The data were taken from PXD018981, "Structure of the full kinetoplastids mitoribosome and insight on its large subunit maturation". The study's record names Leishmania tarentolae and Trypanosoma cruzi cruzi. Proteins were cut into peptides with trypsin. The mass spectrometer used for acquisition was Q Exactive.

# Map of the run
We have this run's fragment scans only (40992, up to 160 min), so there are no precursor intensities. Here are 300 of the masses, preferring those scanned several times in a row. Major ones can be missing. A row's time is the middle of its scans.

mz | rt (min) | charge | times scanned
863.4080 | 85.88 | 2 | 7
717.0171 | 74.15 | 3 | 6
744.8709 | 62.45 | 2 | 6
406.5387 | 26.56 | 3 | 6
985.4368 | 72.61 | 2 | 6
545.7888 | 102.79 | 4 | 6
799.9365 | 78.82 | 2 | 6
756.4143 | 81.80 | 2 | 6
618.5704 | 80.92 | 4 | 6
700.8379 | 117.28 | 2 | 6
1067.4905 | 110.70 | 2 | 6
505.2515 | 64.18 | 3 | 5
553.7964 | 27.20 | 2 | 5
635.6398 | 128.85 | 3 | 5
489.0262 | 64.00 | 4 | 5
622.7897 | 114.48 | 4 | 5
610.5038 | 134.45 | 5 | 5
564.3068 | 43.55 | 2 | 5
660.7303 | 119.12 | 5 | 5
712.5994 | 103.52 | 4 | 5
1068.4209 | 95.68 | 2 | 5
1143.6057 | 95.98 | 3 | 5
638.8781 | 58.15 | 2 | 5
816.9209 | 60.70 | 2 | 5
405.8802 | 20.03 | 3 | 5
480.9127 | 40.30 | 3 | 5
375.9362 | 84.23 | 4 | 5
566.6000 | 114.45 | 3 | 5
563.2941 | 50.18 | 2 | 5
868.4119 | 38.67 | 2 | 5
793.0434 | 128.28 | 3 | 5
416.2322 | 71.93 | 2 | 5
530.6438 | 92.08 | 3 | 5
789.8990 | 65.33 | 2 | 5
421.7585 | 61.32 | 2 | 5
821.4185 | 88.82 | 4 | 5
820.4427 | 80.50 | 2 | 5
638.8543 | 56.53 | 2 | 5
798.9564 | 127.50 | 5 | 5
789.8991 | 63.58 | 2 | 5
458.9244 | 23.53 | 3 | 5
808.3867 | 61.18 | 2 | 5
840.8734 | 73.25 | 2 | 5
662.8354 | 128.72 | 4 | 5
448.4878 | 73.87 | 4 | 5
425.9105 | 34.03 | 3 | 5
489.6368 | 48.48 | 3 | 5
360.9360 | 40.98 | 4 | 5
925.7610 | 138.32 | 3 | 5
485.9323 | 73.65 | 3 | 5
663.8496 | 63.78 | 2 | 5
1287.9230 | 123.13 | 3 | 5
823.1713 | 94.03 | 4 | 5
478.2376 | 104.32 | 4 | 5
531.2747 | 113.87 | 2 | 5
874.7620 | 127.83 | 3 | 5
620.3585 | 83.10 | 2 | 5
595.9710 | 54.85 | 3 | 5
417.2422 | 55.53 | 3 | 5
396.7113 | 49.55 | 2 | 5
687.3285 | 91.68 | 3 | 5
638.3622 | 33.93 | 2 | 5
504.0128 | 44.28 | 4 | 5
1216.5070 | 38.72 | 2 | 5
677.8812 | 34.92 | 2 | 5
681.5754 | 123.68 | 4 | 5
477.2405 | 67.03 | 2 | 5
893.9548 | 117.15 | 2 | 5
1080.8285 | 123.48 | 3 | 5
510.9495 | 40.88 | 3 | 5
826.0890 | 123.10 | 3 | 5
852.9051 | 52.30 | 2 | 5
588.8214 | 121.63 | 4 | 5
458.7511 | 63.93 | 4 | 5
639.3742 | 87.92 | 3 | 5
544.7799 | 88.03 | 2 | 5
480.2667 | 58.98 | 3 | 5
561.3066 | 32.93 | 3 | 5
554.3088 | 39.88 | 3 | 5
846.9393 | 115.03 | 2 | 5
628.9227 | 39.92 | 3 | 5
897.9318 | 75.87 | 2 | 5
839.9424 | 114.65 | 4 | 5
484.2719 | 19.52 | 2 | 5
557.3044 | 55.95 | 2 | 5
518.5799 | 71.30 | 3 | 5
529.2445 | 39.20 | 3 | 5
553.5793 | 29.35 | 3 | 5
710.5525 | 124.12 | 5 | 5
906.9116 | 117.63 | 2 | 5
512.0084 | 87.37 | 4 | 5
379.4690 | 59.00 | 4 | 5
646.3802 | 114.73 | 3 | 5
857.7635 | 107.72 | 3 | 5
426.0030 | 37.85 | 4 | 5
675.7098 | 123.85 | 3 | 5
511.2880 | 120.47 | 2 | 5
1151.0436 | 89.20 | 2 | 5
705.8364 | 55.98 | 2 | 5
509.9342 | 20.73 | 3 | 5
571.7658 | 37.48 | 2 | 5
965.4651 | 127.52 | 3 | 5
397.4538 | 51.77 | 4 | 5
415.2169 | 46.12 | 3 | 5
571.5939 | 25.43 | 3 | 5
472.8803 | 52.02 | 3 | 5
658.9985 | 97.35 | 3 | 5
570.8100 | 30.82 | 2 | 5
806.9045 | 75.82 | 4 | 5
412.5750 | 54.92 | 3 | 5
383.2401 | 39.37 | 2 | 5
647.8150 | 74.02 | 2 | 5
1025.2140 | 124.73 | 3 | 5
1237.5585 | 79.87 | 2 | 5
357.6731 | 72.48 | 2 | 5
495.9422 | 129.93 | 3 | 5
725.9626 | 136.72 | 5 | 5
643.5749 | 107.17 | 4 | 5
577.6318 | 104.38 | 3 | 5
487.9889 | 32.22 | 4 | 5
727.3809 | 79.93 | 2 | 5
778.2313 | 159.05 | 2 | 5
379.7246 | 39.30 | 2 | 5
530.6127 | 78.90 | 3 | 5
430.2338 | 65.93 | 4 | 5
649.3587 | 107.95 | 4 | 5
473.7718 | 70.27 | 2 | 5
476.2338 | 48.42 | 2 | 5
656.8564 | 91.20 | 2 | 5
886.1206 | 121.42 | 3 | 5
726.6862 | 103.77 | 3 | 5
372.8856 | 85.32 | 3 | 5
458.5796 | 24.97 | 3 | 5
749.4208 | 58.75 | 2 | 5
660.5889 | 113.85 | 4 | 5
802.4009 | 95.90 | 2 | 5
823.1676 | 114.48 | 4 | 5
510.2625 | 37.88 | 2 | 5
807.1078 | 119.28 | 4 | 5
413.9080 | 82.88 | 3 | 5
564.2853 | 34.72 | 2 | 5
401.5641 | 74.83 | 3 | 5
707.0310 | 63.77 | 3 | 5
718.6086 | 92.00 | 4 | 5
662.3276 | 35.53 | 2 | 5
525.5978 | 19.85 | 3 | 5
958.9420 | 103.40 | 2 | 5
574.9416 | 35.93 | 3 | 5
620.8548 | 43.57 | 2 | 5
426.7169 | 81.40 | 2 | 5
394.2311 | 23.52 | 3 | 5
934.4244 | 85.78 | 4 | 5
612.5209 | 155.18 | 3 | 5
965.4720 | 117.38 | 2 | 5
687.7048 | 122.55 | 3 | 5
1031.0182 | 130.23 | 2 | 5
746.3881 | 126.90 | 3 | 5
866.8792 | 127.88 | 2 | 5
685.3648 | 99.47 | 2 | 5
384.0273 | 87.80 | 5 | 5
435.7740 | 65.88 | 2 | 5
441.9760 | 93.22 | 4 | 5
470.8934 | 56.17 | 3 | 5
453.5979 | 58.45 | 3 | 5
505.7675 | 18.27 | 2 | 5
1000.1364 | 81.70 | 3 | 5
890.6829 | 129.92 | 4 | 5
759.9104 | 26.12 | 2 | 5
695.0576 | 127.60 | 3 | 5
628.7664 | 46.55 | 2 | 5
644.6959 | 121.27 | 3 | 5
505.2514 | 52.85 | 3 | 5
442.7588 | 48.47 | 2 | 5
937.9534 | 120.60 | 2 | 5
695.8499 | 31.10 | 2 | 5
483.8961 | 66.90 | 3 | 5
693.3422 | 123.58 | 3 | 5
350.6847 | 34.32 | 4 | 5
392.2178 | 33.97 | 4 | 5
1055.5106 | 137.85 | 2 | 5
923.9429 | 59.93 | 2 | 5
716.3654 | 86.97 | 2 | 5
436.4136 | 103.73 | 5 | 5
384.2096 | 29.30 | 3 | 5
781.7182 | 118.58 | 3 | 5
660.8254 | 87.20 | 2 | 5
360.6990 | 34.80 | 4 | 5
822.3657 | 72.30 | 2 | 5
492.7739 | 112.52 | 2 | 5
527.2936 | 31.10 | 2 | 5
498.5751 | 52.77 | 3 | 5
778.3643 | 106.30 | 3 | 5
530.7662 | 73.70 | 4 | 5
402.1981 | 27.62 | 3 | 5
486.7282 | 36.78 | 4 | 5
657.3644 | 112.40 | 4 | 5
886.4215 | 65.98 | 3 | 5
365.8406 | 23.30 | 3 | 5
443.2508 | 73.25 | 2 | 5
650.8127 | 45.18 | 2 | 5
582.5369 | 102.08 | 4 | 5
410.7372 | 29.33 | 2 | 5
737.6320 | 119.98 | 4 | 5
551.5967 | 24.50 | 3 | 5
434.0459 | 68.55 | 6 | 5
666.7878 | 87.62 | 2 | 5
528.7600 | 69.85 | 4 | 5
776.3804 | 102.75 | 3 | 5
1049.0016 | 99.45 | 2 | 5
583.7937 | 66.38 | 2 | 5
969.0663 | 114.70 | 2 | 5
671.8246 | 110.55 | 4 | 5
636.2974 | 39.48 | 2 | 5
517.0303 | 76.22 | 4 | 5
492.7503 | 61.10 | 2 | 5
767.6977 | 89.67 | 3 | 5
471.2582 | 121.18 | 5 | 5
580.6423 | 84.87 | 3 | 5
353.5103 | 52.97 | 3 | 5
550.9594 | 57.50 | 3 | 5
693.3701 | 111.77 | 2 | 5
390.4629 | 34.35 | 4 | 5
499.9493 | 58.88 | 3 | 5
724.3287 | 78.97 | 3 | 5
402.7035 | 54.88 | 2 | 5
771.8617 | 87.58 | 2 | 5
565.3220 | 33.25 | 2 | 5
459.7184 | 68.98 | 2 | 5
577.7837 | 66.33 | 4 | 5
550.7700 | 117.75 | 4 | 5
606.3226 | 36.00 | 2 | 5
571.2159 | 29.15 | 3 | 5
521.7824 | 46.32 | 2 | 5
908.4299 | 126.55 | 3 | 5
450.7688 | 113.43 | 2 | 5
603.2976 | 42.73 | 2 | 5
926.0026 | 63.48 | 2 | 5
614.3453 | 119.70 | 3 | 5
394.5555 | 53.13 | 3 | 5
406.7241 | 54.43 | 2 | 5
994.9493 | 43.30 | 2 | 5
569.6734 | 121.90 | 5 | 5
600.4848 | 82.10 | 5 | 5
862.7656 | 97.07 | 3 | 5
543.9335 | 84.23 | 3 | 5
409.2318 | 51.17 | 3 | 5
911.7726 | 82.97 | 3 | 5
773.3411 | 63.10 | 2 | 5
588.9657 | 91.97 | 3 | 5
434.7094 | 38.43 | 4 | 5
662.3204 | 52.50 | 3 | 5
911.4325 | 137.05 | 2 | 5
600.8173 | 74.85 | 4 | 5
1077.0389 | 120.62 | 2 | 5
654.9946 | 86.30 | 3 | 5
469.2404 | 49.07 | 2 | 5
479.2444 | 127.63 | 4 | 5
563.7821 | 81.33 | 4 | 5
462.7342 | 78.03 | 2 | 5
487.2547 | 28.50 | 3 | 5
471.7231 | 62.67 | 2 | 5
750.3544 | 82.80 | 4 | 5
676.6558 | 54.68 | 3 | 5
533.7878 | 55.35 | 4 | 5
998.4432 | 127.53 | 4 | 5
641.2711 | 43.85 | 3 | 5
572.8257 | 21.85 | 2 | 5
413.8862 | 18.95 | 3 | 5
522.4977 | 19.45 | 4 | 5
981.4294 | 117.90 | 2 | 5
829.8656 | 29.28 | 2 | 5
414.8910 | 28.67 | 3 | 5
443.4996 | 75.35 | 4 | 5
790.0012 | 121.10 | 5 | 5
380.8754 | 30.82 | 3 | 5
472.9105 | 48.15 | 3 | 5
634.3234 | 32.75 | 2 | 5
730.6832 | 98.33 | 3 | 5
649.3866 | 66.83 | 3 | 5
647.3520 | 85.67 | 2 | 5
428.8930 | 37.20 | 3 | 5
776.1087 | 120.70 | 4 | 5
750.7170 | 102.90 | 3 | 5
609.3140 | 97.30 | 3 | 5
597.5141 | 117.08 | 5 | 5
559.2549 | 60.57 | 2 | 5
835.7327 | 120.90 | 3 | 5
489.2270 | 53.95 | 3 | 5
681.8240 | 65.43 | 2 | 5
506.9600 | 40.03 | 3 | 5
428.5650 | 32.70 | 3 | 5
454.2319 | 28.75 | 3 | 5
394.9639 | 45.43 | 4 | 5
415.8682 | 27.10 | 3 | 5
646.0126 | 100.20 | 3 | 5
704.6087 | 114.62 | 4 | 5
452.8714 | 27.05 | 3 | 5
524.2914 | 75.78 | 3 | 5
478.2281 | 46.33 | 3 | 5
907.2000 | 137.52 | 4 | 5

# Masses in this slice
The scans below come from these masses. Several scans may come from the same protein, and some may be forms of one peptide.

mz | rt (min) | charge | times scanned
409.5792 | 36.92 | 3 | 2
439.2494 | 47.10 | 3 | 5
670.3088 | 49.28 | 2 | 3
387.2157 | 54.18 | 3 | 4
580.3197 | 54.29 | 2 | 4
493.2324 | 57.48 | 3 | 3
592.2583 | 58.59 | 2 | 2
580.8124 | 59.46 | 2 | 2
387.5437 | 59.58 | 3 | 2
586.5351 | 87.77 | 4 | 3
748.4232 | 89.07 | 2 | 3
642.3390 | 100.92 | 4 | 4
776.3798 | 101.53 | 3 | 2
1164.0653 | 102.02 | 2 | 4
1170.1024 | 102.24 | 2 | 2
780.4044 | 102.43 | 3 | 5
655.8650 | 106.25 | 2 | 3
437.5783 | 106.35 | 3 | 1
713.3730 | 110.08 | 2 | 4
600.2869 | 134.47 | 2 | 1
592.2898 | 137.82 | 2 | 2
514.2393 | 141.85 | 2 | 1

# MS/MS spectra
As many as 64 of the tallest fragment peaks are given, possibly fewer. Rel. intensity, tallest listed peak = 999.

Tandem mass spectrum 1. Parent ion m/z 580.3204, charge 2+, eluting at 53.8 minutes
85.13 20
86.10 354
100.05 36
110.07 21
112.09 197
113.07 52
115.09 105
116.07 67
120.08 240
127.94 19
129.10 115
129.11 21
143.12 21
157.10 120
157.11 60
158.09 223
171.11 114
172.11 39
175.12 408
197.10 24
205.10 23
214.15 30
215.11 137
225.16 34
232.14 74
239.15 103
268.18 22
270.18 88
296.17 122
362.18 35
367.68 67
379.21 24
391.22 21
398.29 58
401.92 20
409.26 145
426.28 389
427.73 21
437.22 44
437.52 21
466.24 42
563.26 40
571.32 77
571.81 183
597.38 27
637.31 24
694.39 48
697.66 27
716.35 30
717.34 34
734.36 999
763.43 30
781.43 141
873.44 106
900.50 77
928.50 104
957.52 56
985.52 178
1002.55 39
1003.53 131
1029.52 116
Putative peptide: LGVRPGNSFGR
Match probability: 0.99
Other contenders: nothing close
From: Uncharacterized protein (LtaPh_0801200, A0A640KAH6)
Labelled peaks:
85.13 20 ?
86.10 354 imm L/I
100.05 36 ?
110.07 21 ?
112.09 197 imm R-NH3
113.07 52 ?
115.09 105 ?
116.07 67 ?
120.08 240 imm F
127.94 19 ?
129.10 115 int(GV-CO)
129.11 21 ?
143.12 21 a2
157.10 120 int(GV)
157.11 60 y1-H2O
158.09 223 y1-NH3
171.11 114 b2
172.11 39 ?
175.12 408 y1
197.10 24 ?
205.10 23 int(FG)
214.15 30 ?
215.11 137 y2-NH3
225.16 34 ?
232.14 74 y2
239.15 103 ?
268.18 22 ?
270.18 88 b3
296.17 122 ?
362.18 35 y3-NH3
367.68 67 y7 2+
379.21 24 y3
391.22 21 b8 2+
398.29 58 a4
401.92 20 ?
409.26 145 b4-NH3
426.28 389 b4
427.73 21 ?
437.22 44 y8-NH3 2+
437.52 21 ?
466.24 42 y4
563.26 40 y5-NH3
571.32 77 precursor-H2O 2+
571.81 183 precursor-NH3 2+
597.38 27 ?
637.31 24 y6
694.39 48 b7
697.66 27 ?
716.35 30 y7-H2O
717.34 34 y7-NH3
734.36 999 y7
763.43 30 b8-H2O
781.43 141 b8
873.44 106 y8-NH3
900.50 77 ?
928.50 104 b9
957.52 56 a10
985.52 178 b10
1002.55 39 ?
1003.53 131 ?
1029.52 116 y10-NH3

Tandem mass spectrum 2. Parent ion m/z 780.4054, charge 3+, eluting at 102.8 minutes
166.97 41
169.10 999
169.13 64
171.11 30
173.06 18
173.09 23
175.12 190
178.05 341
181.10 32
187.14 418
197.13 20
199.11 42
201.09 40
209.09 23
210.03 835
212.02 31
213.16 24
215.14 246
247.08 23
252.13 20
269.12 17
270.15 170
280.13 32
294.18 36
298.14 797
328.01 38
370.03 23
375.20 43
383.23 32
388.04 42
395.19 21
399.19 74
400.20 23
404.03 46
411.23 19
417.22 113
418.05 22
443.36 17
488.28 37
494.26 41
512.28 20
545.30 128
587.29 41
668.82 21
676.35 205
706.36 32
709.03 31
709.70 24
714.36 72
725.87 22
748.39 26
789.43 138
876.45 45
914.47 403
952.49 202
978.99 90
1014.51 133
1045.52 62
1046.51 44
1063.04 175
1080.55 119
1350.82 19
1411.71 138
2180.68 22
Putative peptide: LTPAEPYRPPHQYLMGLAER
Match probability: 0.99
Other contenders: nothing close
From: Uncharacterized protein (LtaPh_0801200, A0A640KAH6)
Labelled peaks:
166.97 41 ?
169.10 999 ?
169.13 64 ?
171.11 30 ?
173.06 18 ?
173.09 23 ?
175.12 190 y1
178.05 341 ?
181.10 32 ?
187.14 418 a2
197.13 20 b2-H2O
199.11 42 ?
201.09 40 ?
209.09 23 ?
210.03 835 ?
212.02 31 ?
213.16 24 ?
215.14 246 b2
247.08 23 ?
252.13 20 int(TPA-H2O)
269.12 17 ?
270.15 170 int(TPA)
280.13 32 int(PAE-H2O)
294.18 36 b3-H2O
298.14 797 int(PAE)
328.01 38 ?
370.03 23 ?
375.20 43 y3
383.23 32 b4
388.04 42 ?
395.19 21 int(PAEP)
399.19 74 int(TPAE)
400.20 23 ?
404.03 46 ?
411.23 19 ?
417.22 113 int(PYR)
418.05 22 ?
443.36 17 ?
488.28 37 y4
494.26 41 b5-H2O
512.28 20 b5
545.30 128 y5
587.29 41 ?
668.82 21 ?
676.35 205 y6
706.36 32 y12 2+
709.03 31 y18 3+
709.70 24 ?
714.36 72 int(PAEPYR)
725.87 22 ?
748.39 26 ?
789.43 138 y7
876.45 45 ?
914.47 403 y15 2+
952.49 202 y8
978.99 90 y16 2+
1014.51 133 y17 2+
1045.52 62 ?
1046.51 44 ?
1063.04 175 y18 2+
1080.55 119 y9
1350.82 19 ?
1411.71 138 y12
2180.68 22 ?

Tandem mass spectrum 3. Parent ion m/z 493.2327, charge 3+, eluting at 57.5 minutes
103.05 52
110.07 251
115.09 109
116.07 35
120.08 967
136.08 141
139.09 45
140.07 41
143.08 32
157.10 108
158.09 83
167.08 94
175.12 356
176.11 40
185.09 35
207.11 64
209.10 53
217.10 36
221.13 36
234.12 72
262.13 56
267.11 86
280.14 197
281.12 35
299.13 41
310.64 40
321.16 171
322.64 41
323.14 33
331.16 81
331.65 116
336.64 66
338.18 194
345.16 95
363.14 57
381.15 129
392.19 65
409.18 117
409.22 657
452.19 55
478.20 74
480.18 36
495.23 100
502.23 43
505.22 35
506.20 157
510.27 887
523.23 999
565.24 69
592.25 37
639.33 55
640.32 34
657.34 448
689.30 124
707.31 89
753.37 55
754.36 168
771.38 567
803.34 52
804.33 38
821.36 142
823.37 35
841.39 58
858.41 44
Putative peptide: AAHENPSNFTAYR
Match probability: 0.99
Other contenders: nothing close
From: Uncharacterized protein (LtaPh_0801200, A0A640KAH6)
Labelled peaks:
103.05 52 ?
110.07 251 imm H
115.09 109 a2
116.07 35 ?
120.08 967 imm F
136.08 141 imm Y
139.09 45 ?
140.07 41 ?
143.08 32 b2
157.10 108 int(PS-CO)
158.09 83 y1-NH3
167.08 94 int(PS-H2O)
175.12 356 y1
176.11 40 ?
185.09 35 int(PS)
207.11 64 ?
209.10 53 int(AH)
217.10 36 ?
221.13 36 ?
234.12 72 ?
262.13 56 b3-H2O
267.11 86 int(HE)
280.14 197 b3
281.12 35 int(NPS-H2O)
299.13 41 int(NPS)
310.64 40 b6 2+
321.16 171 y2-NH3
322.64 41 ?
323.14 33 ?
331.16 81 ?
331.65 116 ?
336.64 66 ?
338.18 194 y2
345.16 95 b7-H2O 2+
363.14 57 ?
381.15 129 int(HEN)
392.19 65 y3-NH3
409.18 117 b4
409.22 657 y3
452.19 55 int(AHEN)
478.20 74 int(HENP)
480.18 36 ?
495.23 100 a5
502.23 43 ?
505.22 35 b5-H2O
506.20 157 b5-NH3
510.27 887 y4
523.23 999 b5
565.24 69 ?
592.25 37 ?
639.33 55 y5-H2O
640.32 34 ?
657.34 448 y5
689.30 124 b7-H2O
707.31 89 b7
753.37 55 y6-H2O
754.36 168 y6-NH3
771.38 567 y6
803.34 52 b8-H2O
804.33 38 b8-NH3
821.36 142 b8
823.37 35 ?
841.39 58 y7-NH3
858.41 44 y7

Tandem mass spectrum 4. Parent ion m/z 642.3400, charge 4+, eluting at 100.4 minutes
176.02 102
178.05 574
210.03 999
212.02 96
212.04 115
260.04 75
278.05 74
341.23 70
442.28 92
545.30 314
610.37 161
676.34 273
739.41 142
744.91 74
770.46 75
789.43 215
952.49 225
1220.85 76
Compared with scan 2, this peptide measures about 227.14 Da heavier. Shared peaks include that scan's y5, y6, y7 and y8. Moved by the same mass: scan 2's b2 to 442.28 (b4 here), b4 to 610.37 (b6 here), b5 to 739.41 (b7 here).
Putative peptide: ARLTPAEPYRPPHQYLMGLAER
Match probability: 0.90
Other contenders: nothing close
From: Uncharacterized protein (LtaPh_0801200, A0A640KAH6)
Labelled peaks:
176.02 102 ?
178.05 574 ?
210.03 999 ?
212.02 96 ?
212.04 115 ?
260.04 75 ?
278.05 74 ?
341.23 70 b3
442.28 92 b4
545.30 314 y5
610.37 161 b6
676.34 273 y6
739.41 142 b7
744.91 74 ?
770.46 75 ?
789.43 215 y7
952.49 225 y8
1220.85 76 ?

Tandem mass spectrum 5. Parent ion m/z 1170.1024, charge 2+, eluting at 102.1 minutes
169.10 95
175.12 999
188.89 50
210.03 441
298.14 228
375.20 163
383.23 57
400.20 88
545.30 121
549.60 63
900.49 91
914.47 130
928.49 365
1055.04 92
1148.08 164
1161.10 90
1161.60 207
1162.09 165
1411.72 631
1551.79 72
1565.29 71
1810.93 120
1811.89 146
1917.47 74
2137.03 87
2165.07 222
The same neutral mass as scan 2, at another charge. The peaks in common include that scan's b4, y1, y3, y5, y12 and y15 2+.
Putative peptide: LTPAEPYRPPHQYLMGLAER
Match probability: 0.90
Other contenders: nothing close
From: Uncharacterized protein (LtaPh_0801200, A0A640KAH6)
Labelled peaks:
169.10 95 int(PA)
175.12 999 y1
188.89 50 ?
210.03 441 ?
298.14 228 int(PAE)
375.20 163 y3
383.23 57 b4
400.20 88 ?
545.30 121 y5
549.60 63 ?
900.49 91 a8
914.47 130 y15 2+
928.49 365 b8
1055.04 92 ?
1148.08 164 ?
1161.10 90 precursor-H2O 2+
1161.60 207 precursor-H2O 2+ isotope
1162.09 165 ?
1411.72 631 y12
1551.79 72 ?
1565.29 71 ?
1810.93 120 ?
1811.89 146 ?
1917.47 74 ?
2137.03 87 ?
2165.07 222 b19

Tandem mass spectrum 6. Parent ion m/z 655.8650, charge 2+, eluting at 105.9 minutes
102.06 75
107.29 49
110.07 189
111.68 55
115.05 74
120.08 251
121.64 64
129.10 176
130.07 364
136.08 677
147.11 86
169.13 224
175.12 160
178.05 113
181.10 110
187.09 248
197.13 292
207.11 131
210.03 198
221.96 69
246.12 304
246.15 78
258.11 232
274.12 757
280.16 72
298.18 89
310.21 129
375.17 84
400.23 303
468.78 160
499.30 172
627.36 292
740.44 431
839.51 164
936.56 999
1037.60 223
Putative peptide: SWTPVLQVPQR
Match probability: 0.99
Other contenders: nothing close
From: Uncharacterized protein (LtaPh_0801200, A0A640KAH6)
Labelled peaks:
102.06 75 ?
107.29 49 ?
110.07 189 ?
111.68 55 ?
115.05 74 ?
120.08 251 ?
121.64 64 ?
129.10 176 ?
130.07 364 ?
136.08 677 ?
147.11 86 ?
169.13 224 int(PV-CO)
175.12 160 y1
178.05 113 ?
181.10 110 ?
187.09 248 ?
197.13 292 int(PV)
207.11 131 ?
210.03 198 ?
221.96 69 ?
246.12 304 a2
246.15 78 ?
258.11 232 ?
274.12 757 b2
280.16 72 int(TPV-H2O)
298.18 89 int(TPV)
310.21 129 int(PVL)
375.17 84 b3
400.23 303 y3
468.78 160 y8 2+
499.30 172 y4
627.36 292 y5
740.44 431 y6
839.51 164 y7
936.56 999 y8
1037.60 223 y9

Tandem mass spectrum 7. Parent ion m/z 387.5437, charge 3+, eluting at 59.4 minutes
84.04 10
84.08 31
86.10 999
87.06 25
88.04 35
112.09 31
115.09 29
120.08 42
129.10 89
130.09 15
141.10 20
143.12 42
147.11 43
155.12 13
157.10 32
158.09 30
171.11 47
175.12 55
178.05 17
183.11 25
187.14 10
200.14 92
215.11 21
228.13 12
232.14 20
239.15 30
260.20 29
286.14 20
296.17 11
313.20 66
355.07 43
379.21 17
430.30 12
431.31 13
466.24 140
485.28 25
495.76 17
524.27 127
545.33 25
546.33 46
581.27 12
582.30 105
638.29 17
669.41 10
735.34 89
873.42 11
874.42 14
Compared with scan 1, the neutral mass is about 0.98 Da heavier. Recurring here: that scan's b2, y1, y2, y3 and y4. Shifted by that mass: scan 1's y6 to 638.29, y7 to 735.34.
Putative peptide: LGVRPGN[Deamidated]SFGR
Match probability: 0.99
Other contenders: nothing close
From: Uncharacterized protein (LtaPh_0801200, A0A640KAH6)
Labelled peaks:
84.04 10 ?
84.08 31 ?
86.10 999 imm L/I
87.06 25 ?
88.04 35 ?
112.09 31 imm R-NH3
115.09 29 ?
120.08 42 imm F
129.10 89 int(GV-CO)
130.09 15 ?
141.10 20 ?
143.12 42 a2
147.11 43 ?
155.12 13 ?
157.10 32 int(GV)
158.09 30 y1-NH3
171.11 47 b2
175.12 55 y1
178.05 17 ?
183.11 25 ?
187.14 10 ?
200.14 92 ?
215.11 21 y2-NH3
228.13 12 ?
232.14 20 y2
239.15 30 ?
260.20 29 ?
286.14 20 ?
296.17 11 ?
313.20 66 int(GVR)
355.07 43 ?
379.21 17 y3
430.30 12 ?
431.31 13 ?
466.24 140 y4
485.28 25 ?
495.76 17 y9 2+
524.27 127 y10 2+
545.33 25 ?
546.33 46 ?
581.27 12 y5
582.30 105 ?
638.29 17 y6
669.41 10 ?
735.34 89 y7
873.42 11 ?
874.42 14 y8-NH3

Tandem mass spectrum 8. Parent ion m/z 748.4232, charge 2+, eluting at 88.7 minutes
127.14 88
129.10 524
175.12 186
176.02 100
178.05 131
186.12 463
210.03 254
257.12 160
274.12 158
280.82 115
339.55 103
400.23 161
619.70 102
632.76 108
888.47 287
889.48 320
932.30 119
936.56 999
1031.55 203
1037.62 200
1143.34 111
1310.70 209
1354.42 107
Compared with scan 6, this peptide measures about 185.12 Da heavier. The peaks in common include scan 6's y1, y3, y8 and y9.
Putative peptide: GKSWTPVLQVPQR
Match probability: 0.90
Other contenders: nothing close
From: Uncharacterized protein (LtaPh_0801200, A0A640KAH6)
Labelled peaks:
127.14 88 ?
129.10 524 ?
175.12 186 y1
176.02 100 ?
178.05 131 ?
186.12 463 b2
210.03 254 ?
257.12 160 ?
274.12 158 int(SW)
280.82 115 ?
339.55 103 ?
400.23 161 y3
619.70 102 ?
632.76 108 ?
888.47 287 ?
889.48 320 ?
932.30 119 ?
936.56 999 y8
1031.55 203 ?
1037.62 200 y9
1143.34 111 ?
1310.70 209 y11
1354.42 107 ?

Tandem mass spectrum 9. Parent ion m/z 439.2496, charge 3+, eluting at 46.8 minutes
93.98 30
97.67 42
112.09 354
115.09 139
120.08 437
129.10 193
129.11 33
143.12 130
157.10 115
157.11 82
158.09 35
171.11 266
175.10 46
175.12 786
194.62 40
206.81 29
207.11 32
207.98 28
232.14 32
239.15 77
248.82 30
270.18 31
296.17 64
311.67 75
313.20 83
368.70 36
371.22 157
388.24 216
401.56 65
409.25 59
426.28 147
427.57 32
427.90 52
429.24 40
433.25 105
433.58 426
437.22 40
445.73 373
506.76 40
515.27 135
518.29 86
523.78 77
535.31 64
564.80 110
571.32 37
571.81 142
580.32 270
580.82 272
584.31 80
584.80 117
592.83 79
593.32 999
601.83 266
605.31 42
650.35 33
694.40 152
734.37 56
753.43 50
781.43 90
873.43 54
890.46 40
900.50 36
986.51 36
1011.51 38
Against scan 1, this peptide measures about 156.10 Da heavier. Recurring here: scan 1's b2, b3, b4, b7, b8 and y1. Shifted by that mass, divided by the ion's charge: that scan's y2 to 388.24 (y3 here), y3 to 535.31 (y4 here), y7 to 890.46 (y8 here), y7 2+ to 445.73 (y8 2+ here).
Putative peptide: LGVRPGNSFGRR
Match probability: 0.99
Other contenders: nothing close
From: Uncharacterized protein (LtaPh_0801200, A0A640KAH6)
Labelled peaks:
93.98 30 ?
97.67 42 ?
112.09 354 imm R-NH3
115.09 139 ?
120.08 437 imm F
129.10 193 int(GV-CO)
129.11 33 ?
143.12 130 a2
157.10 115 int(GV)
157.11 82 y1-H2O
158.09 35 y1-NH3
171.11 266 b2
175.10 46 ?
175.12 786 y1
194.62 40 y3 2+
206.81 29 ?
207.11 32 ?
207.98 28 ?
232.14 32 ?
239.15 77 ?
248.82 30 ?
270.18 31 b3
296.17 64 ?
311.67 75 y5 2+
313.20 83 int(GVR)
368.70 36 ?
371.22 157 y3-NH3
388.24 216 y3
401.56 65 ?
409.25 59 b4-NH3
426.28 147 b4
427.57 32 ?
427.90 52 ?
429.24 40 ?
433.25 105 precursor-H2O 3+
433.58 426 precursor-NH3 3+
437.22 40 y8-NH3 2+
445.73 373 y8 2+
506.76 40 ?
515.27 135 y9-NH3 2+
518.29 86 y4-NH3
523.78 77 y9 2+
535.31 64 y4
564.80 110 y10-NH3 2+
571.32 37 b11 2+
571.81 142 ?
580.32 270 ?
580.82 272 ?
584.31 80 ?
584.80 117 ?
592.83 79 y11-H2O 2+
593.32 999 y11-NH3 2+
601.83 266 y11 2+
605.31 42 y5-NH3
650.35 33 ?
694.40 152 b7
734.37 56 ?
753.43 50 a8
781.43 90 b8
873.43 54 y8-NH3
890.46 40 y8
900.50 36 ?
986.51 36 ?
1011.51 38 ?

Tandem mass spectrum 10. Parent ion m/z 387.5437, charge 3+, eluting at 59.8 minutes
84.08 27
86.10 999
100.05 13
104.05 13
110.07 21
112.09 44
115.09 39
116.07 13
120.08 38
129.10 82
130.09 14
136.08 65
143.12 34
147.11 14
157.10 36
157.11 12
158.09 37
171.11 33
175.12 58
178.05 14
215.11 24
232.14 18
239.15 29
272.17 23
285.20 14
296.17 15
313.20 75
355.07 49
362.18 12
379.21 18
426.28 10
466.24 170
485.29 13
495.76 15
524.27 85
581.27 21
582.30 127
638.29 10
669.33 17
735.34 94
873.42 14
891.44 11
Same precursor as scan 7 and at about the same time. The peaks in common include scan 7's y2, y3, y4, y5, y6, y7, y9 2+ and y10 2+.
Putative peptide: LGVRPGN[Deamidated]SFGR
Match probability: 0.99
Other contenders: nothing close
From: Uncharacterized protein (LtaPh_0801200, A0A640KAH6)
Labelled peaks:
84.08 27 ?
86.10 999 imm L/I
100.05 13 ?
104.05 13 ?
110.07 21 ?
112.09 44 imm R-NH3
115.09 39 ?
116.07 13 ?
120.08 38 imm F
129.10 82 int(GV-CO)
130.09 14 ?
136.08 65 ?
143.12 34 a2
147.11 14 ?
157.10 36 int(GV)
157.11 12 y1-H2O
158.09 37 y1-NH3
171.11 33 b2
175.12 58 y1
178.05 14 ?
215.11 24 y2-NH3
232.14 18 y2
239.15 29 ?
272.17 23 ?
285.20 14 ?
296.17 15 ?
313.20 75 int(GVR)
355.07 49 ?
362.18 12 y3-NH3
379.21 18 y3
426.28 10 b4
466.24 170 y4
485.29 13 ?
495.76 15 y9 2+
524.27 85 y10 2+
581.27 21 y5
582.30 127 ?
638.29 10 y6
669.33 17 ?
735.34 94 y7
873.42 14 y8-H2O
891.44 11 y8

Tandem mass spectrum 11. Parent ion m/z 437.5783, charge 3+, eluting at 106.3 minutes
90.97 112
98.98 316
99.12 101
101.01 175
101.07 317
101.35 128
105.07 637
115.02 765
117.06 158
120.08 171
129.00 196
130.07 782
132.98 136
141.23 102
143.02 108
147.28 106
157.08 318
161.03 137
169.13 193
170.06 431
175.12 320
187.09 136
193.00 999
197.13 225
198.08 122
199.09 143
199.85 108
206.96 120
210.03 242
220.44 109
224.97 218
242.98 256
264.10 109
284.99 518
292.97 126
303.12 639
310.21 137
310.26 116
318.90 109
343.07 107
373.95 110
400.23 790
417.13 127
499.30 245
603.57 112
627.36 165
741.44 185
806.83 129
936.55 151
The same neutral mass as scan 6, at another charge and at about the same time. Recurring here: that scan's y1, y3, y4 and y5.
Putative peptide: SWTPVLQVPQR
Match probability: 0.85
Other contenders: nothing close
From: Uncharacterized protein (LtaPh_0801200, A0A640KAH6)
Labelled peaks:
90.97 112 ?
98.98 316 ?
99.12 101 ?
101.01 175 ?
101.07 317 imm Q
101.35 128 ?
105.07 637 ?
115.02 765 ?
117.06 158 ?
120.08 171 ?
129.00 196 ?
130.07 782 ?
132.98 136 ?
141.23 102 ?
143.02 108 ?
147.28 106 ?
157.08 318 ?
161.03 137 ?
169.13 193 ?
170.06 431 ?
175.12 320 y1
187.09 136 ?
193.00 999 ?
197.13 225 ?
198.08 122 ?
199.09 143 ?
199.85 108 ?
206.96 120 ?
210.03 242 ?
220.44 109 ?
224.97 218 ?
242.98 256 ?
264.10 109 ?
284.99 518 ?
292.97 126 ?
303.12 639 ?
310.21 137 ?
310.26 116 ?
318.90 109 ?
343.07 107 ?
373.95 110 ?
400.23 790 y3
417.13 127 ?
499.30 245 y4
603.57 112 ?
627.36 165 y5
741.44 185 ?
806.83 129 ?
936.55 151 ?

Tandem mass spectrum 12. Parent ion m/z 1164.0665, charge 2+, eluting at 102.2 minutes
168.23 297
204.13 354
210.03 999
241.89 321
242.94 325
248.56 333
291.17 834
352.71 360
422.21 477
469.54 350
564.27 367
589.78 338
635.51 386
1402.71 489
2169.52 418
Putative peptide: FYQHRPSLASVDTFNAAMSGK
Match probability: 0.60
Other contenders: nothing close
From: Uncharacterized protein (LtaPh_0801200, A0A640KAH6), if the peptide is right
Labelled peaks:
168.23 297 ?
204.13 354 y2
210.03 999 ?
241.89 321 ?
242.94 325 ?
248.56 333 ?
291.17 834 y3
352.71 360 ?
422.21 477 y4
469.54 350 ?
564.27 367 y6
589.78 338 ?
635.51 386 ?
1402.71 489 ?
2169.52 418 ?

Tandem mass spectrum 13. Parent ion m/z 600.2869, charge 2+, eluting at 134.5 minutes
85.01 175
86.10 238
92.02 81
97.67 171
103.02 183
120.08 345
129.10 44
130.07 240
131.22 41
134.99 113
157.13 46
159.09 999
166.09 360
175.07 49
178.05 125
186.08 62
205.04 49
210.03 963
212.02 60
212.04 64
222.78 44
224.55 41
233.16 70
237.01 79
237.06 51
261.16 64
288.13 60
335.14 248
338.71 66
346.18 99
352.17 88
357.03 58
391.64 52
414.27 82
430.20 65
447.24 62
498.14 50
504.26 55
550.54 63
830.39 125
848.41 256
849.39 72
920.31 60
Putative peptide: RSLM[Oxidation]WGTWF
Match probability: 0.90
Other contenders: nothing close
From: Uncharacterized protein (LtaPh_0801200, A0A640KAH6)
Labelled peaks:
85.01 175 ?
86.10 238 imm L/I
92.02 81 ?
97.67 171 ?
103.02 183 ?
120.08 345 imm F
129.10 44 ?
130.07 240 ?
131.22 41 ?
134.99 113 ?
157.13 46 ?
159.09 999 imm W
166.09 360 y1
175.07 49 ?
178.05 125 ?
186.08 62 ?
205.04 49 ?
210.03 963 ?
212.02 60 ?
212.04 64 ?
222.78 44 ?
224.55 41 ?
233.16 70 ?
237.01 79 ?
237.06 51 ?
261.16 64 ?
288.13 60 ?
335.14 248 ?
338.71 66 ?
346.18 99 ?
352.17 88 y2
357.03 58 ?
391.64 52 ?
414.27 82 ?
430.20 65 ?
447.24 62 ?
498.14 50 ?
504.26 55 b4
550.54 63 ?
830.39 125 b7-H2O
848.41 256 b7
849.39 72 ?
920.31 60 ?

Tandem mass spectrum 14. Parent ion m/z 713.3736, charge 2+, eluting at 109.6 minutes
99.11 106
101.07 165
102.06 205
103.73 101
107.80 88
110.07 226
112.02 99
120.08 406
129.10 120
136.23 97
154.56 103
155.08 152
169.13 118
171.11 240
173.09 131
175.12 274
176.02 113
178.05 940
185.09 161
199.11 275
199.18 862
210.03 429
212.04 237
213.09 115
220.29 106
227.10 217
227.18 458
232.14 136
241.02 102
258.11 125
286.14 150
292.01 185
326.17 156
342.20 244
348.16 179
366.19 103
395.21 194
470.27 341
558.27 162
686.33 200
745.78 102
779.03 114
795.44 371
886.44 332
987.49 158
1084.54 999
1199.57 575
Putative peptide: ILDPTSLQYYGR
Match probability: 0.99
Other contenders: nothing close
From: Uncharacterized protein (LtaPh_0801200, A0A640KAH6)
Labelled peaks:
99.11 106 ?
101.07 165 imm Q
102.06 205 ?
103.73 101 ?
107.80 88 ?
110.07 226 ?
112.02 99 ?
120.08 406 ?
129.10 120 ?
136.23 97 ?
154.56 103 ?
155.08 152 ?
169.13 118 ?
171.11 240 int(PT-CO)
173.09 131 ?
175.12 274 y1
176.02 113 ?
178.05 940 ?
185.09 161 int(DP-CO)
199.11 275 int(PT)
199.18 862 a2
210.03 429 ?
212.04 237 ?
213.09 115 int(DP)
220.29 106 ?
227.10 217 ?
227.18 458 b2
232.14 136 y2
241.02 102 ?
258.11 125 ?
286.14 150 int(PTS)
292.01 185 ?
326.17 156 int(LDP)
342.20 244 b3
348.16 179 ?
366.19 103 ?
395.21 194 y3
470.27 341 ?
558.27 162 y4
686.33 200 y5
745.78 102 ?
779.03 114 ?
795.44 371 ?
886.44 332 y7
987.49 158 y8
1084.54 999 y9
1199.57 575 y10

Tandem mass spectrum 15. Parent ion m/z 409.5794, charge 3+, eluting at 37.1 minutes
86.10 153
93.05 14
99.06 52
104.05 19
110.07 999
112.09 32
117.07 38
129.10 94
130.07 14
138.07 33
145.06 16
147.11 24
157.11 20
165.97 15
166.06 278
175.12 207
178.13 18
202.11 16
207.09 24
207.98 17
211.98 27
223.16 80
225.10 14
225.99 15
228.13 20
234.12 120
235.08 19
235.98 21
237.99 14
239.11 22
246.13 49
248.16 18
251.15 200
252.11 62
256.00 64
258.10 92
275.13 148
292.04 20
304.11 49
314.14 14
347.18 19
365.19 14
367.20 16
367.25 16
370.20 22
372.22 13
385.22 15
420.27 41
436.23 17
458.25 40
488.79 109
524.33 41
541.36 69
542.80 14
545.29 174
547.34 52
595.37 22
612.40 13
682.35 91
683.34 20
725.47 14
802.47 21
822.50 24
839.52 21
Putative peptide: IHHNLAPIRR
Match probability: 0.99
Other contenders: nothing close
From: Uncharacterized protein (LtaPh_0801200, A0A640KAH6)
Labelled peaks:
86.10 153 imm L/I
93.05 14 ?
99.06 52 ?
104.05 19 ?
110.07 999 imm H
112.09 32 imm R-NH3
117.07 38 ?
129.10 94 ?
130.07 14 ?
138.07 33 ?
145.06 16 ?
147.11 24 ?
157.11 20 y1-H2O
165.97 15 ?
166.06 278 ?
175.12 207 y1
178.13 18 ?
202.11 16 ?
207.09 24 ?
207.98 17 ?
211.98 27 ?
223.16 80 a2
225.10 14 ?
225.99 15 ?
228.13 20 int(NL)
234.12 120 ?
235.08 19 ?
235.98 21 ?
237.99 14 ?
239.11 22 ?
246.13 49 ?
248.16 18 ?
251.15 200 b2
252.11 62 int(HN)
256.00 64 ?
258.10 92 ?
275.13 148 int(HH)
292.04 20 ?
304.11 49 ?
314.14 14 ?
347.18 19 ?
365.19 14 int(HNL)
367.20 16 ?
367.25 16 int(PIR)
370.20 22 b3-H2O
372.22 13 ?
385.22 15 ?
420.27 41 y7 2+
436.23 17 int(HNLA)
458.25 40 ?
488.79 109 y8 2+
524.33 41 y4-NH3
541.36 69 y4
542.80 14 ?
545.29 174 ?
547.34 52 ?
595.37 22 y5-NH3
612.40 13 y5
682.35 91 ?
683.34 20 ?
725.47 14 ?
802.47 21 ?
822.50 24 y7-NH3
839.52 21 y7

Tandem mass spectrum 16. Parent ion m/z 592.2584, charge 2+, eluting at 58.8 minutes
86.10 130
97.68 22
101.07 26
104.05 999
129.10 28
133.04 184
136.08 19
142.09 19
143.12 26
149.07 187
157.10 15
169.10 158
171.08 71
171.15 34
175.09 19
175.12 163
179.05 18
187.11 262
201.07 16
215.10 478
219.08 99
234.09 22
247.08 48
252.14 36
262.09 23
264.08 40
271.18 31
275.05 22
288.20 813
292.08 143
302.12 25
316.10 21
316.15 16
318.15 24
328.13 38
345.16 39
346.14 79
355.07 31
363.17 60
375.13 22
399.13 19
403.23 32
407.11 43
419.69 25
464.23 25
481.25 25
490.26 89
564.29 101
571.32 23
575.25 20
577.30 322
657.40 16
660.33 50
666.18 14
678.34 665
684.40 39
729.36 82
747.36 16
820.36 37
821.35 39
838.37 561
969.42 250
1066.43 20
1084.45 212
Putative peptide: VDMC[Carbamidomethyl]TSSDLR
Match probability: 0.99
Other contenders: nothing close
From: Uncharacterized protein (LtaPh_0801200, A0A640KAH6)
Labelled peaks:
86.10 130 imm L/I
97.68 22 ?
101.07 26 ?
104.05 999 imm M
129.10 28 ?
133.04 184 imm C(cam)
136.08 19 ?
142.09 19 ?
143.12 26 ?
149.07 187 ?
157.10 15 ?
169.10 158 ?
171.08 71 ?
171.15 34 ?
175.09 19 ?
175.12 163 y1
179.05 18 ?
187.11 262 a2
201.07 16 ?
215.10 478 b2
219.08 99 int(DM-CO)
234.09 22 int(C[Carbamidomethyl]T-CO)
247.08 48 int(DM)
252.14 36 ?
262.09 23 int(C[Carbamidomethyl]T)
264.08 40 int(MC[Carbamidomethyl]-CO)
271.18 31 y2-NH3
275.05 22 ?
288.20 813 y2
292.08 143 int(MC[Carbamidomethyl])
302.12 25 ?
316.10 21 ?
316.15 16 int(SDL)
318.15 24 a3
328.13 38 b3-H2O
345.16 39 ?
346.14 79 b3
355.07 31 ?
363.17 60 ?
375.13 22 ?
399.13 19 ?
403.23 32 y3
407.11 43 int(DMC[Carbamidomethyl])
419.69 25 y7 2+
464.23 25 ?
481.25 25 ?
490.26 89 y4
564.29 101 ?
571.32 23 ?
575.25 20 ?
577.30 322 y5
657.40 16 ?
660.33 50 y6-H2O
666.18 14 ?
678.34 665 y6
684.40 39 ?
729.36 82 ?
747.36 16 ?
820.36 37 y7-H2O
821.35 39 y7-NH3
838.37 561 y7
969.42 250 y8
1066.43 20 y9-H2O
1084.45 212 y9

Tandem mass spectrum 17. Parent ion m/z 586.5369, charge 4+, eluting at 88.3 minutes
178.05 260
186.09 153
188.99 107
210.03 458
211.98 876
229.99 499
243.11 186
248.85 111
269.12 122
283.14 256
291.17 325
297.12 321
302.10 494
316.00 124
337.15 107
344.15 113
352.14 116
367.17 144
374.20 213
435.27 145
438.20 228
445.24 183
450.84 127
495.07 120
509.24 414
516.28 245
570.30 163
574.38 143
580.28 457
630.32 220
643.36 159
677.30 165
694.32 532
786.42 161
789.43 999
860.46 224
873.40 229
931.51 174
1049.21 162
Putative peptide: FYQHRPSLASVDTFNAAM[Oxidation]SGK
Match probability: 0.90
Other contenders: nothing close
From: Uncharacterized protein (LtaPh_0801200, A0A640KAH6)
Labelled peaks:
178.05 260 ?
186.09 153 ?
188.99 107 ?
210.03 458 ?
211.98 876 ?
229.99 499 ?
243.11 186 ?
248.85 111 ?
269.12 122 ?
283.14 256 a2
291.17 325 y3
297.12 321 ?
302.10 494 ?
316.00 124 ?
337.15 107 ?
344.15 113 ?
352.14 116 ?
367.17 144 ?
374.20 213 y4-CH4SO
435.27 145 ?
438.20 228 y4
445.24 183 y5-CH4SO
450.84 127 ?
495.07 120 ?
509.24 414 y5
516.28 245 y6-CH4SO
570.30 163 ?
574.38 143 ?
580.28 457 y6
630.32 220 y7-CH4SO
643.36 159 ?
677.30 165 y7-NH3
694.32 532 y7
786.42 161 ?
789.43 999 ?
860.46 224 ?
873.40 229 ?
931.51 174 ?
1049.21 162 ?

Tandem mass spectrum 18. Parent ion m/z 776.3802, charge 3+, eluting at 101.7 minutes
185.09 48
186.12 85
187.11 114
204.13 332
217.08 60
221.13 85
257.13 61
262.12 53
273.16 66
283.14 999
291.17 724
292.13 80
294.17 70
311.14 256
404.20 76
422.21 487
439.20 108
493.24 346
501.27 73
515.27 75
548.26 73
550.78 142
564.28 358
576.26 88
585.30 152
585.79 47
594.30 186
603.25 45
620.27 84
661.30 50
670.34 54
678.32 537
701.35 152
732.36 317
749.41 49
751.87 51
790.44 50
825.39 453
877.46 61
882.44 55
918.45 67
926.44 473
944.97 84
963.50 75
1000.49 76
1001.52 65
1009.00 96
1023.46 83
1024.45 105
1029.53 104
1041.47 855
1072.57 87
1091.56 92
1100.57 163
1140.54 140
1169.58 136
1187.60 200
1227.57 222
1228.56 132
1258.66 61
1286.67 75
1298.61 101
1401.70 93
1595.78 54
Compared with scan 17, the neutral mass is about 16.00 Da lighter. Recurring here: scan 17's y3. Moved by the same mass: scan 17's y4 to 422.21, y5 to 493.24, y6 to 564.28, y7 to 678.32.
Putative peptide: FYQHRPSLASVDTFNAAMSGK
Match probability: 0.99
Other contenders: nothing close
From: Uncharacterized protein (LtaPh_0801200, A0A640KAH6)
Labelled peaks:
185.09 48 int(PS)
186.12 85 y2-H2O
187.11 114 y2-NH3
204.13 332 y2
217.08 60 int(DT)
221.13 85 ?
257.13 61 int(NAA)
262.12 53 int(FN)
273.16 66 y3-H2O
283.14 999 a2
291.17 724 y3
292.13 80 int(YQ)
294.17 70 int(HR)
311.14 256 b2
404.20 76 y4-H2O
422.21 487 y4
439.20 108 b3
493.24 346 y5
501.27 73 ?
515.27 75 b8 2+
548.26 73 a4
550.78 142 b9 2+
564.28 358 y6
576.26 88 b4
585.30 152 b10-H2O 2+
585.79 47 b10-NH3 2+
594.30 186 b10 2+
603.25 45 ?
620.27 84 ?
661.30 50 y7-NH3
670.34 54 ?
678.32 537 y7
701.35 152 b12 2+
732.36 317 b5
749.41 49 ?
751.87 51 b13 2+
790.44 50 ?
825.39 453 y8
877.46 61 ?
882.44 55 b15 2+
918.45 67 ?
926.44 473 y9
944.97 84 y18 2+
963.50 75 ?
1000.49 76 y19-NH3 2+
1001.52 65 ?
1009.00 96 y19 2+
1023.46 83 y10-H2O
1024.45 105 y10-NH3
1029.53 104 b8
1041.47 855 y10
1072.57 87 a9
1091.56 92 ?
1100.57 163 b9
1140.54 140 y11
1169.58 136 b10-H2O
1187.60 200 b10
1227.57 222 y12
1228.56 132 ?
1258.66 61 a11
1286.67 75 b11
1298.61 101 y13
1401.70 93 b12
1595.78 54 y16

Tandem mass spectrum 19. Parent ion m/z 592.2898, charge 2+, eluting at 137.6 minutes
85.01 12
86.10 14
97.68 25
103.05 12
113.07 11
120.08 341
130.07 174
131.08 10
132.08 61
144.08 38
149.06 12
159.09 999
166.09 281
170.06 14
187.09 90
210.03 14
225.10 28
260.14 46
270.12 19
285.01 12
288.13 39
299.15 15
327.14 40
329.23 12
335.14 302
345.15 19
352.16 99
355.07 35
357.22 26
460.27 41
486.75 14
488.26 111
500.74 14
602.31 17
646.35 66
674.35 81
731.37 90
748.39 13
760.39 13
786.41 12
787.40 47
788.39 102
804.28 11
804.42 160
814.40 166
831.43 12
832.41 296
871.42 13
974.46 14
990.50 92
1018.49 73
Compared with scan 13, the neutral mass is about 15.99 Da lighter. Recurring here: scan 13's y1 and y2. Shifted by that mass: that scan's b4 to 488.26, b7 to 832.41.
Putative peptide: RSLMWGTWF
Match probability: 0.99
Other contenders: nothing close
From: Uncharacterized protein (LtaPh_0801200, A0A640KAH6)
Labelled peaks:
85.01 12 ?
86.10 14 imm L/I
97.68 25 ?
103.05 12 ?
113.07 11 ?
120.08 341 imm F
130.07 174 ?
131.08 10 ?
132.08 61 ?
144.08 38 ?
149.06 12 ?
159.09 999 imm W
166.09 281 y1
170.06 14 ?
187.09 90 ?
210.03 14 ?
225.10 28 ?
260.14 46 int(TW-CO)
270.12 19 int(TW-H2O)
285.01 12 ?
288.13 39 int(TW)
299.15 15 ?
327.14 40 int(WGT-H2O)
329.23 12 a3
335.14 302 ?
345.15 19 int(WGT)
352.16 99 y2
355.07 35 ?
357.22 26 b3
460.27 41 a4
486.75 14 ?
488.26 111 b4
500.74 14 b8-H2O 2+
602.31 17 ?
646.35 66 a5
674.35 81 b5
731.37 90 b6
748.39 13 ?
760.39 13 ?
786.41 12 ?
787.40 47 ?
788.39 102 ?
804.28 11 ?
804.42 160 a7
814.40 166 b7-H2O
831.43 12 ?
832.41 296 b7
871.42 13 ?
974.46 14 ?
990.50 92 a8
1018.49 73 b8

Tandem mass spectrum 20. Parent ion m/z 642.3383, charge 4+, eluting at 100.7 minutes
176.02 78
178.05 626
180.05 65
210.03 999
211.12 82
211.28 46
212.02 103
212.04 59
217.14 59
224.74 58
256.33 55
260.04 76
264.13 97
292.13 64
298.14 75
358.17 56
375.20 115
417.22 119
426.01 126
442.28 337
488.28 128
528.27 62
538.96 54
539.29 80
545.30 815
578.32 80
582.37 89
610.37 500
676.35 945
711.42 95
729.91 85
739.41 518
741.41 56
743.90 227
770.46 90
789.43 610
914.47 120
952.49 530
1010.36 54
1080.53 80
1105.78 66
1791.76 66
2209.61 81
Same precursor as scan 4 and at about the same time. Shared peaks include that scan's b4, b6, b7, y5, y6, y7 and y8.
Putative peptide: ARLTPAEPYRPPHQYLMGLAER
Match probability: 0.99
Other contenders: nothing close
From: Uncharacterized protein (LtaPh_0801200, A0A640KAH6)
Labelled peaks:
176.02 78 ?
178.05 626 ?
180.05 65 ?
210.03 999 ?
211.12 82 b2-NH3
211.28 46 ?
212.02 103 ?
212.04 59 ?
217.14 59 ?
224.74 58 ?
256.33 55 ?
260.04 76 ?
264.13 97 int(QY-CO)
292.13 64 int(QY)
298.14 75 int(PAE)
358.17 56 y3-NH3
375.20 115 y3
417.22 119 int(PYR)
426.01 126 ?
442.28 337 b4
488.28 128 y4
528.27 62 y5-NH3
538.96 54 b14 3+
539.29 80 b14 3+ isotope
545.30 815 y5
578.32 80 b10 2+
582.37 89 a6
610.37 500 b6
676.35 945 y6
711.42 95 a7
729.91 85 ?
739.41 518 b7
741.41 56 ?
743.90 227 b13 2+
770.46 90 ?
789.43 610 y7
914.47 120 y15 2+
952.49 530 y8
1010.36 54 ?
1080.53 80 ?
1105.78 66 ?
1791.76 66 ?
2209.61 81 ?

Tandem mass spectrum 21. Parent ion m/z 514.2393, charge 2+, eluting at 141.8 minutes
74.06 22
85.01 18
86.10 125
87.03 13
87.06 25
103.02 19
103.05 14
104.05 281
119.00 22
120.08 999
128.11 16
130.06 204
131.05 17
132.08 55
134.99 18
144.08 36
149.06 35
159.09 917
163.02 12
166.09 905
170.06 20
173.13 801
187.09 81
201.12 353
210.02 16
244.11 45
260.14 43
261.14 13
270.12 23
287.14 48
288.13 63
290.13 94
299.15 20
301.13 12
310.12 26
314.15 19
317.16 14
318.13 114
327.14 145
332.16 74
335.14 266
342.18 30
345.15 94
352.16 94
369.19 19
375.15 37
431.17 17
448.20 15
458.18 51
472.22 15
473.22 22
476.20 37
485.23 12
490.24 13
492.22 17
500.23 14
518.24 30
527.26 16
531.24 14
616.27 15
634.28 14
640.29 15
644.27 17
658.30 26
Against scan 19, the neutral mass is about 156.10 Da lighter. Shared peaks include scan 19's y1 and y2. Moved by the same mass: scan 19's b3 to 201.12 (b2 here), b4 to 332.16 (b3 here), b5 to 518.24 (b4 here).
Putative peptide: SLMWGTWF
Match probability: 0.99
Other contenders: nothing close
From: Uncharacterized protein (LtaPh_0801200, A0A640KAH6)
Labelled peaks:
74.06 22 imm T
85.01 18 ?
86.10 125 imm L/I
87.03 13 ?
87.06 25 ?
103.02 19 ?
103.05 14 ?
104.05 281 imm M
119.00 22 ?
120.08 999 imm F
128.11 16 ?
130.06 204 ?
131.05 17 ?
132.08 55 ?
134.99 18 ?
144.08 36 ?
149.06 35 ?
159.09 917 imm W
163.02 12 ?
166.09 905 y1
170.06 20 ?
173.13 801 a2
187.09 81 ?
201.12 353 b2
210.02 16 ?
244.11 45 int(WG)
260.14 43 int(TW-CO)
261.14 13 ?
270.12 23 int(TW-H2O)
287.14 48 ?
288.13 63 int(TW)
290.13 94 int(MW-CO)
299.15 20 ?
301.13 12 ?
310.12 26 ?
314.15 19 b3-H2O
317.16 14 ?
318.13 114 int(MW)
327.14 145 int(WGT-H2O)
332.16 74 b3
335.14 266 ?
342.18 30 ?
345.15 94 int(WGT)
352.16 94 y2
369.19 19 ?
375.15 37 int(MWG)
431.17 17 ?
448.20 15 ?
458.18 51 ?
472.22 15 ?
473.22 22 ?
476.20 37 int(MWGT)
485.23 12 ?
490.24 13 ?
492.22 17 y4-H2O
500.23 14 b4-H2O
518.24 30 b4
527.26 16 ?
531.24 14 int(WGTW)
616.27 15 ?
634.28 14 ?
640.29 15 ?
644.27 17 ?
658.30 26 b6-H2O

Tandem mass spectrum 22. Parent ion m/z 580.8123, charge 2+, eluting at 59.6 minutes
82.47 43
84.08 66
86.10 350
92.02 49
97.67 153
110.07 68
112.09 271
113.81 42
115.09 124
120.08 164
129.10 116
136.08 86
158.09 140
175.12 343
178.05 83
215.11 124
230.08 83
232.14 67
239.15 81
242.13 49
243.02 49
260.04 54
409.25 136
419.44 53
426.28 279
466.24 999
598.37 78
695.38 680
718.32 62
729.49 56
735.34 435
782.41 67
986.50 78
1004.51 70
The same neutral mass as scan 7, in a different charge state and at about the same time. Shared peaks include that scan's y1, y2, y4 and y7.
Putative peptide: LGVRPGN[Deamidated]SFGR
Match probability: 0.99
Other contenders: nothing close
From: Uncharacterized protein (LtaPh_0801200, A0A640KAH6)
Labelled peaks:
82.47 43 ?
84.08 66 ?
86.10 350 imm L/I
92.02 49 ?
97.67 153 ?
110.07 68 ?
112.09 271 imm R-NH3
113.81 42 ?
115.09 124 ?
120.08 164 imm F
129.10 116 ?
136.08 86 ?
158.09 140 y1-NH3
175.12 343 y1
178.05 83 ?
215.11 124 y2-NH3
230.08 83 ?
232.14 67 y2
239.15 81 ?
242.13 49 ?
243.02 49 ?
260.04 54 ?
409.25 136 b4-NH3
419.44 53 ?
426.28 279 b4
466.24 999 y4
598.37 78 ?
695.38 680 b7
718.32 62 y7-NH3
729.49 56 ?
735.34 435 y7
782.41 67 b8
986.50 78 b10
1004.51 70 ?

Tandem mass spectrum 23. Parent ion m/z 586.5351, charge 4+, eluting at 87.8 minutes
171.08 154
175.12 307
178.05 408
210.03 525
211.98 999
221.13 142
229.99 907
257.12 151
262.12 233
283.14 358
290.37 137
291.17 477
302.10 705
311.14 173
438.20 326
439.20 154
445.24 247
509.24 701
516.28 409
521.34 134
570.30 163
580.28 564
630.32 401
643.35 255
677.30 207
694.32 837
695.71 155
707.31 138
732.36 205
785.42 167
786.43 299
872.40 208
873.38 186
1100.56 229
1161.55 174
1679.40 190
The same precursor as scan 17. Recurring here: that scan's y3, y4, y5, y6 and y7.
Putative peptide: FYQHRPSLASVDTFNAAM[Oxidation]SGK
Match probability: 0.90
Other contenders: nothing close
From: Uncharacterized protein (LtaPh_0801200, A0A640KAH6)
Labelled peaks:
171.08 154 ?
175.12 307 ?
178.05 408 ?
210.03 525 ?
211.98 999 ?
221.13 142 ?
229.99 907 ?
257.12 151 int(NAA)
262.12 233 ?
283.14 358 a2
290.37 137 ?
291.17 477 y3
302.10 705 ?
311.14 173 b2
438.20 326 y4
439.20 154 b3
445.24 247 y5-CH4SO
509.24 701 y5
516.28 409 y6-CH4SO
521.34 134 ?
570.30 163 ?
580.28 564 y6
630.32 401 y7-CH4SO
643.35 255 ?
677.30 207 y7-NH3
694.32 837 y7
695.71 155 ?
707.31 138 ?
732.36 205 b5
785.42 167 ?
786.43 299 ?
872.40 208 ?
873.38 186 ?
1100.56 229 b9
1161.55 174 ?
1679.40 190 ?

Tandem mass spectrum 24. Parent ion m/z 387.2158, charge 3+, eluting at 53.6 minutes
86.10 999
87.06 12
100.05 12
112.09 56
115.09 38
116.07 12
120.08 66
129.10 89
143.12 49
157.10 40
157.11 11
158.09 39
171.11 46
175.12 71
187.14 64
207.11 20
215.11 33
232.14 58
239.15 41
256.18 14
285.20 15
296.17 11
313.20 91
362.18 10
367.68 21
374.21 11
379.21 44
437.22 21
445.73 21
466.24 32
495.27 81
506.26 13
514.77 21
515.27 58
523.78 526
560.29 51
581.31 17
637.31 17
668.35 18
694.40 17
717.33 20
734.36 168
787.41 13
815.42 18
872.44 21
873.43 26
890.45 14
The same neutral mass as scan 1, in a different charge state and at about the same time. The peaks in common include that scan's b7, y1, y2, y3, y4, y6, y7 and y7 2+.
Putative peptide: LGVRPGNSFGR
Match probability: 0.99
Other contenders: nothing close
From: Uncharacterized protein (LtaPh_0801200, A0A640KAH6)
Labelled peaks:
86.10 999 imm L/I
87.06 12 imm N
100.05 12 ?
112.09 56 imm R-NH3
115.09 38 ?
116.07 12 ?
120.08 66 imm F
129.10 89 int(GV-CO)
143.12 49 a2
157.10 40 int(GV)
157.11 11 y1-H2O
158.09 39 y1-NH3
171.11 46 b2
175.12 71 y1
187.14 64 ?
207.11 20 ?
215.11 33 y2-NH3
232.14 58 y2
239.15 41 ?
256.18 14 int(VR)
285.20 15 ?
296.17 11 ?
313.20 91 int(GVR)
362.18 10 y3-NH3
367.68 21 y7 2+
374.21 11 ?
379.21 44 y3
437.22 21 y8-NH3 2+
445.73 21 y8 2+
466.24 32 y4
495.27 81 y9 2+
506.26 13 ?
514.77 21 y10-H2O 2+
515.27 58 y10-NH3 2+
523.78 526 y10 2+
560.29 51 ?
581.31 17 ?
637.31 17 y6
668.35 18 ?
694.40 17 b7
717.33 20 y7-NH3
734.36 168 y7
787.41 13 ?
815.42 18 ?
872.44 21 ?
873.43 26 y8-NH3
890.45 14 y8

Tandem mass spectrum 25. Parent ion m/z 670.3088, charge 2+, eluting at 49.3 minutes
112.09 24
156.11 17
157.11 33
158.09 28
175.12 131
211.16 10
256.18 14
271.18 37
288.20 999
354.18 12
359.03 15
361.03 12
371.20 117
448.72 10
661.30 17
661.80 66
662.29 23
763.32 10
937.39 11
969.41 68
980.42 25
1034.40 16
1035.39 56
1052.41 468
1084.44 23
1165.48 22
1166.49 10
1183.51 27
Compared with scan 16, the neutral mass is about 156.10 Da heavier. Recurring here: scan 16's y1, y2, y8 and y9. Moved by the same mass: that scan's b2 to 371.20 (b3 here).
Putative peptide: RVDMC[Carbamidomethyl]TSSDLR
Match probability: 0.99
Other contenders: nothing close
From: Uncharacterized protein (LtaPh_0801200, A0A640KAH6)
Labelled peaks:
112.09 24 imm R-NH3
156.11 17 ?
157.11 33 y1-H2O
158.09 28 y1-NH3
175.12 131 y1
211.16 10 ?
256.18 14 b2
271.18 37 y2-NH3
288.20 999 y2
354.18 12 b3-NH3
359.03 15 ?
361.03 12 ?
371.20 117 b3
448.72 10 ?
661.30 17 precursor-H2O 2+
661.80 66 precursor-NH3 2+
662.29 23 ?
763.32 10 b6
937.39 11 b8
969.41 68 y8
980.42 25 ?
1034.40 16 b9-H2O
1035.39 56 b9-NH3
1052.41 468 b9
1084.44 23 y9
1165.48 22 ?
1166.49 10 ?
1183.51 27 y10

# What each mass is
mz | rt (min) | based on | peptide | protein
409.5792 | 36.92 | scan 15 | IHHNLAPIRR | Uncharacterized protein (A0A640KAH6)
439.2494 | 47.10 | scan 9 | LGVRPGNSFGRR | Uncharacterized protein (A0A640KAH6)
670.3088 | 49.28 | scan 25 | RVDMC[Carbamidomethyl]TSSDLR | Uncharacterized protein (A0A640KAH6)
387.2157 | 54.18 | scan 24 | LGVRPGNSFGR | Uncharacterized protein (A0A640KAH6)
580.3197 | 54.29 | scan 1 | LGVRPGNSFGR | Uncharacterized protein (A0A640KAH6)
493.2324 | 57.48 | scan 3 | AAHENPSNFTAYR | Uncharacterized protein (A0A640KAH6)
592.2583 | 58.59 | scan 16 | VDMC[Carbamidomethyl]TSSDLR | Uncharacterized protein (A0A640KAH6)
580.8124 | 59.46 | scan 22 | LGVRPGN[Deamidated]SFGR | Uncharacterized protein (A0A640KAH6)
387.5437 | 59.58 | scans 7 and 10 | LGVRPGN[Deamidated]SFGR | Uncharacterized protein (A0A640KAH6)
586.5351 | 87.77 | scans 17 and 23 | FYQHRPSLASVDTFNAAM[Oxidation]SGK | Uncharacterized protein (A0A640KAH6)
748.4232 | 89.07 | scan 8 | GKSWTPVLQVPQR | Uncharacterized protein (A0A640KAH6)
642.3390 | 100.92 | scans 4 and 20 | ARLTPAEPYRPPHQYLMGLAER | Uncharacterized protein (A0A640KAH6)
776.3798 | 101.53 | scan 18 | FYQHRPSLASVDTFNAAMSGK | Uncharacterized protein (A0A640KAH6)
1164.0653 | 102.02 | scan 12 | FYQHRPSLASVDTFNAAMSGK (uncertain) | Uncharacterized protein (A0A640KAH6), if the peptide is right
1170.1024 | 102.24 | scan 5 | LTPAEPYRPPHQYLMGLAER | Uncharacterized protein (A0A640KAH6)
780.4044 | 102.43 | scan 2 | LTPAEPYRPPHQYLMGLAER | Uncharacterized protein (A0A640KAH6)
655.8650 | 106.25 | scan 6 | SWTPVLQVPQR | Uncharacterized protein (A0A640KAH6)
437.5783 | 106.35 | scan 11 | SWTPVLQVPQR | Uncharacterized protein (A0A640KAH6)
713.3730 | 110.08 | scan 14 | ILDPTSLQYYGR | Uncharacterized protein (A0A640KAH6)
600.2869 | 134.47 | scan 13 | RSLM[Oxidation]WGTWF | Uncharacterized protein (A0A640KAH6)
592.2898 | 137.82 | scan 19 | RSLMWGTWF | Uncharacterized protein (A0A640KAH6)
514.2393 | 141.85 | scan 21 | SLMWGTWF | Uncharacterized protein (A0A640KAH6)

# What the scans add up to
- Scans 1, 2, 3, 4, 5, 6, 7, 8, 9, 10, 11, 13, 14, 15, 16, 17, 18, 19, 20, 21, 22, 23, 24 and 25: 14 peptides of Uncharacterized protein (LtaPh_0801200, A0A640KAH6). These scans cover residues 91-135, 190-223 and 228-269 of its 269 residues. Scan 12 may belong here too.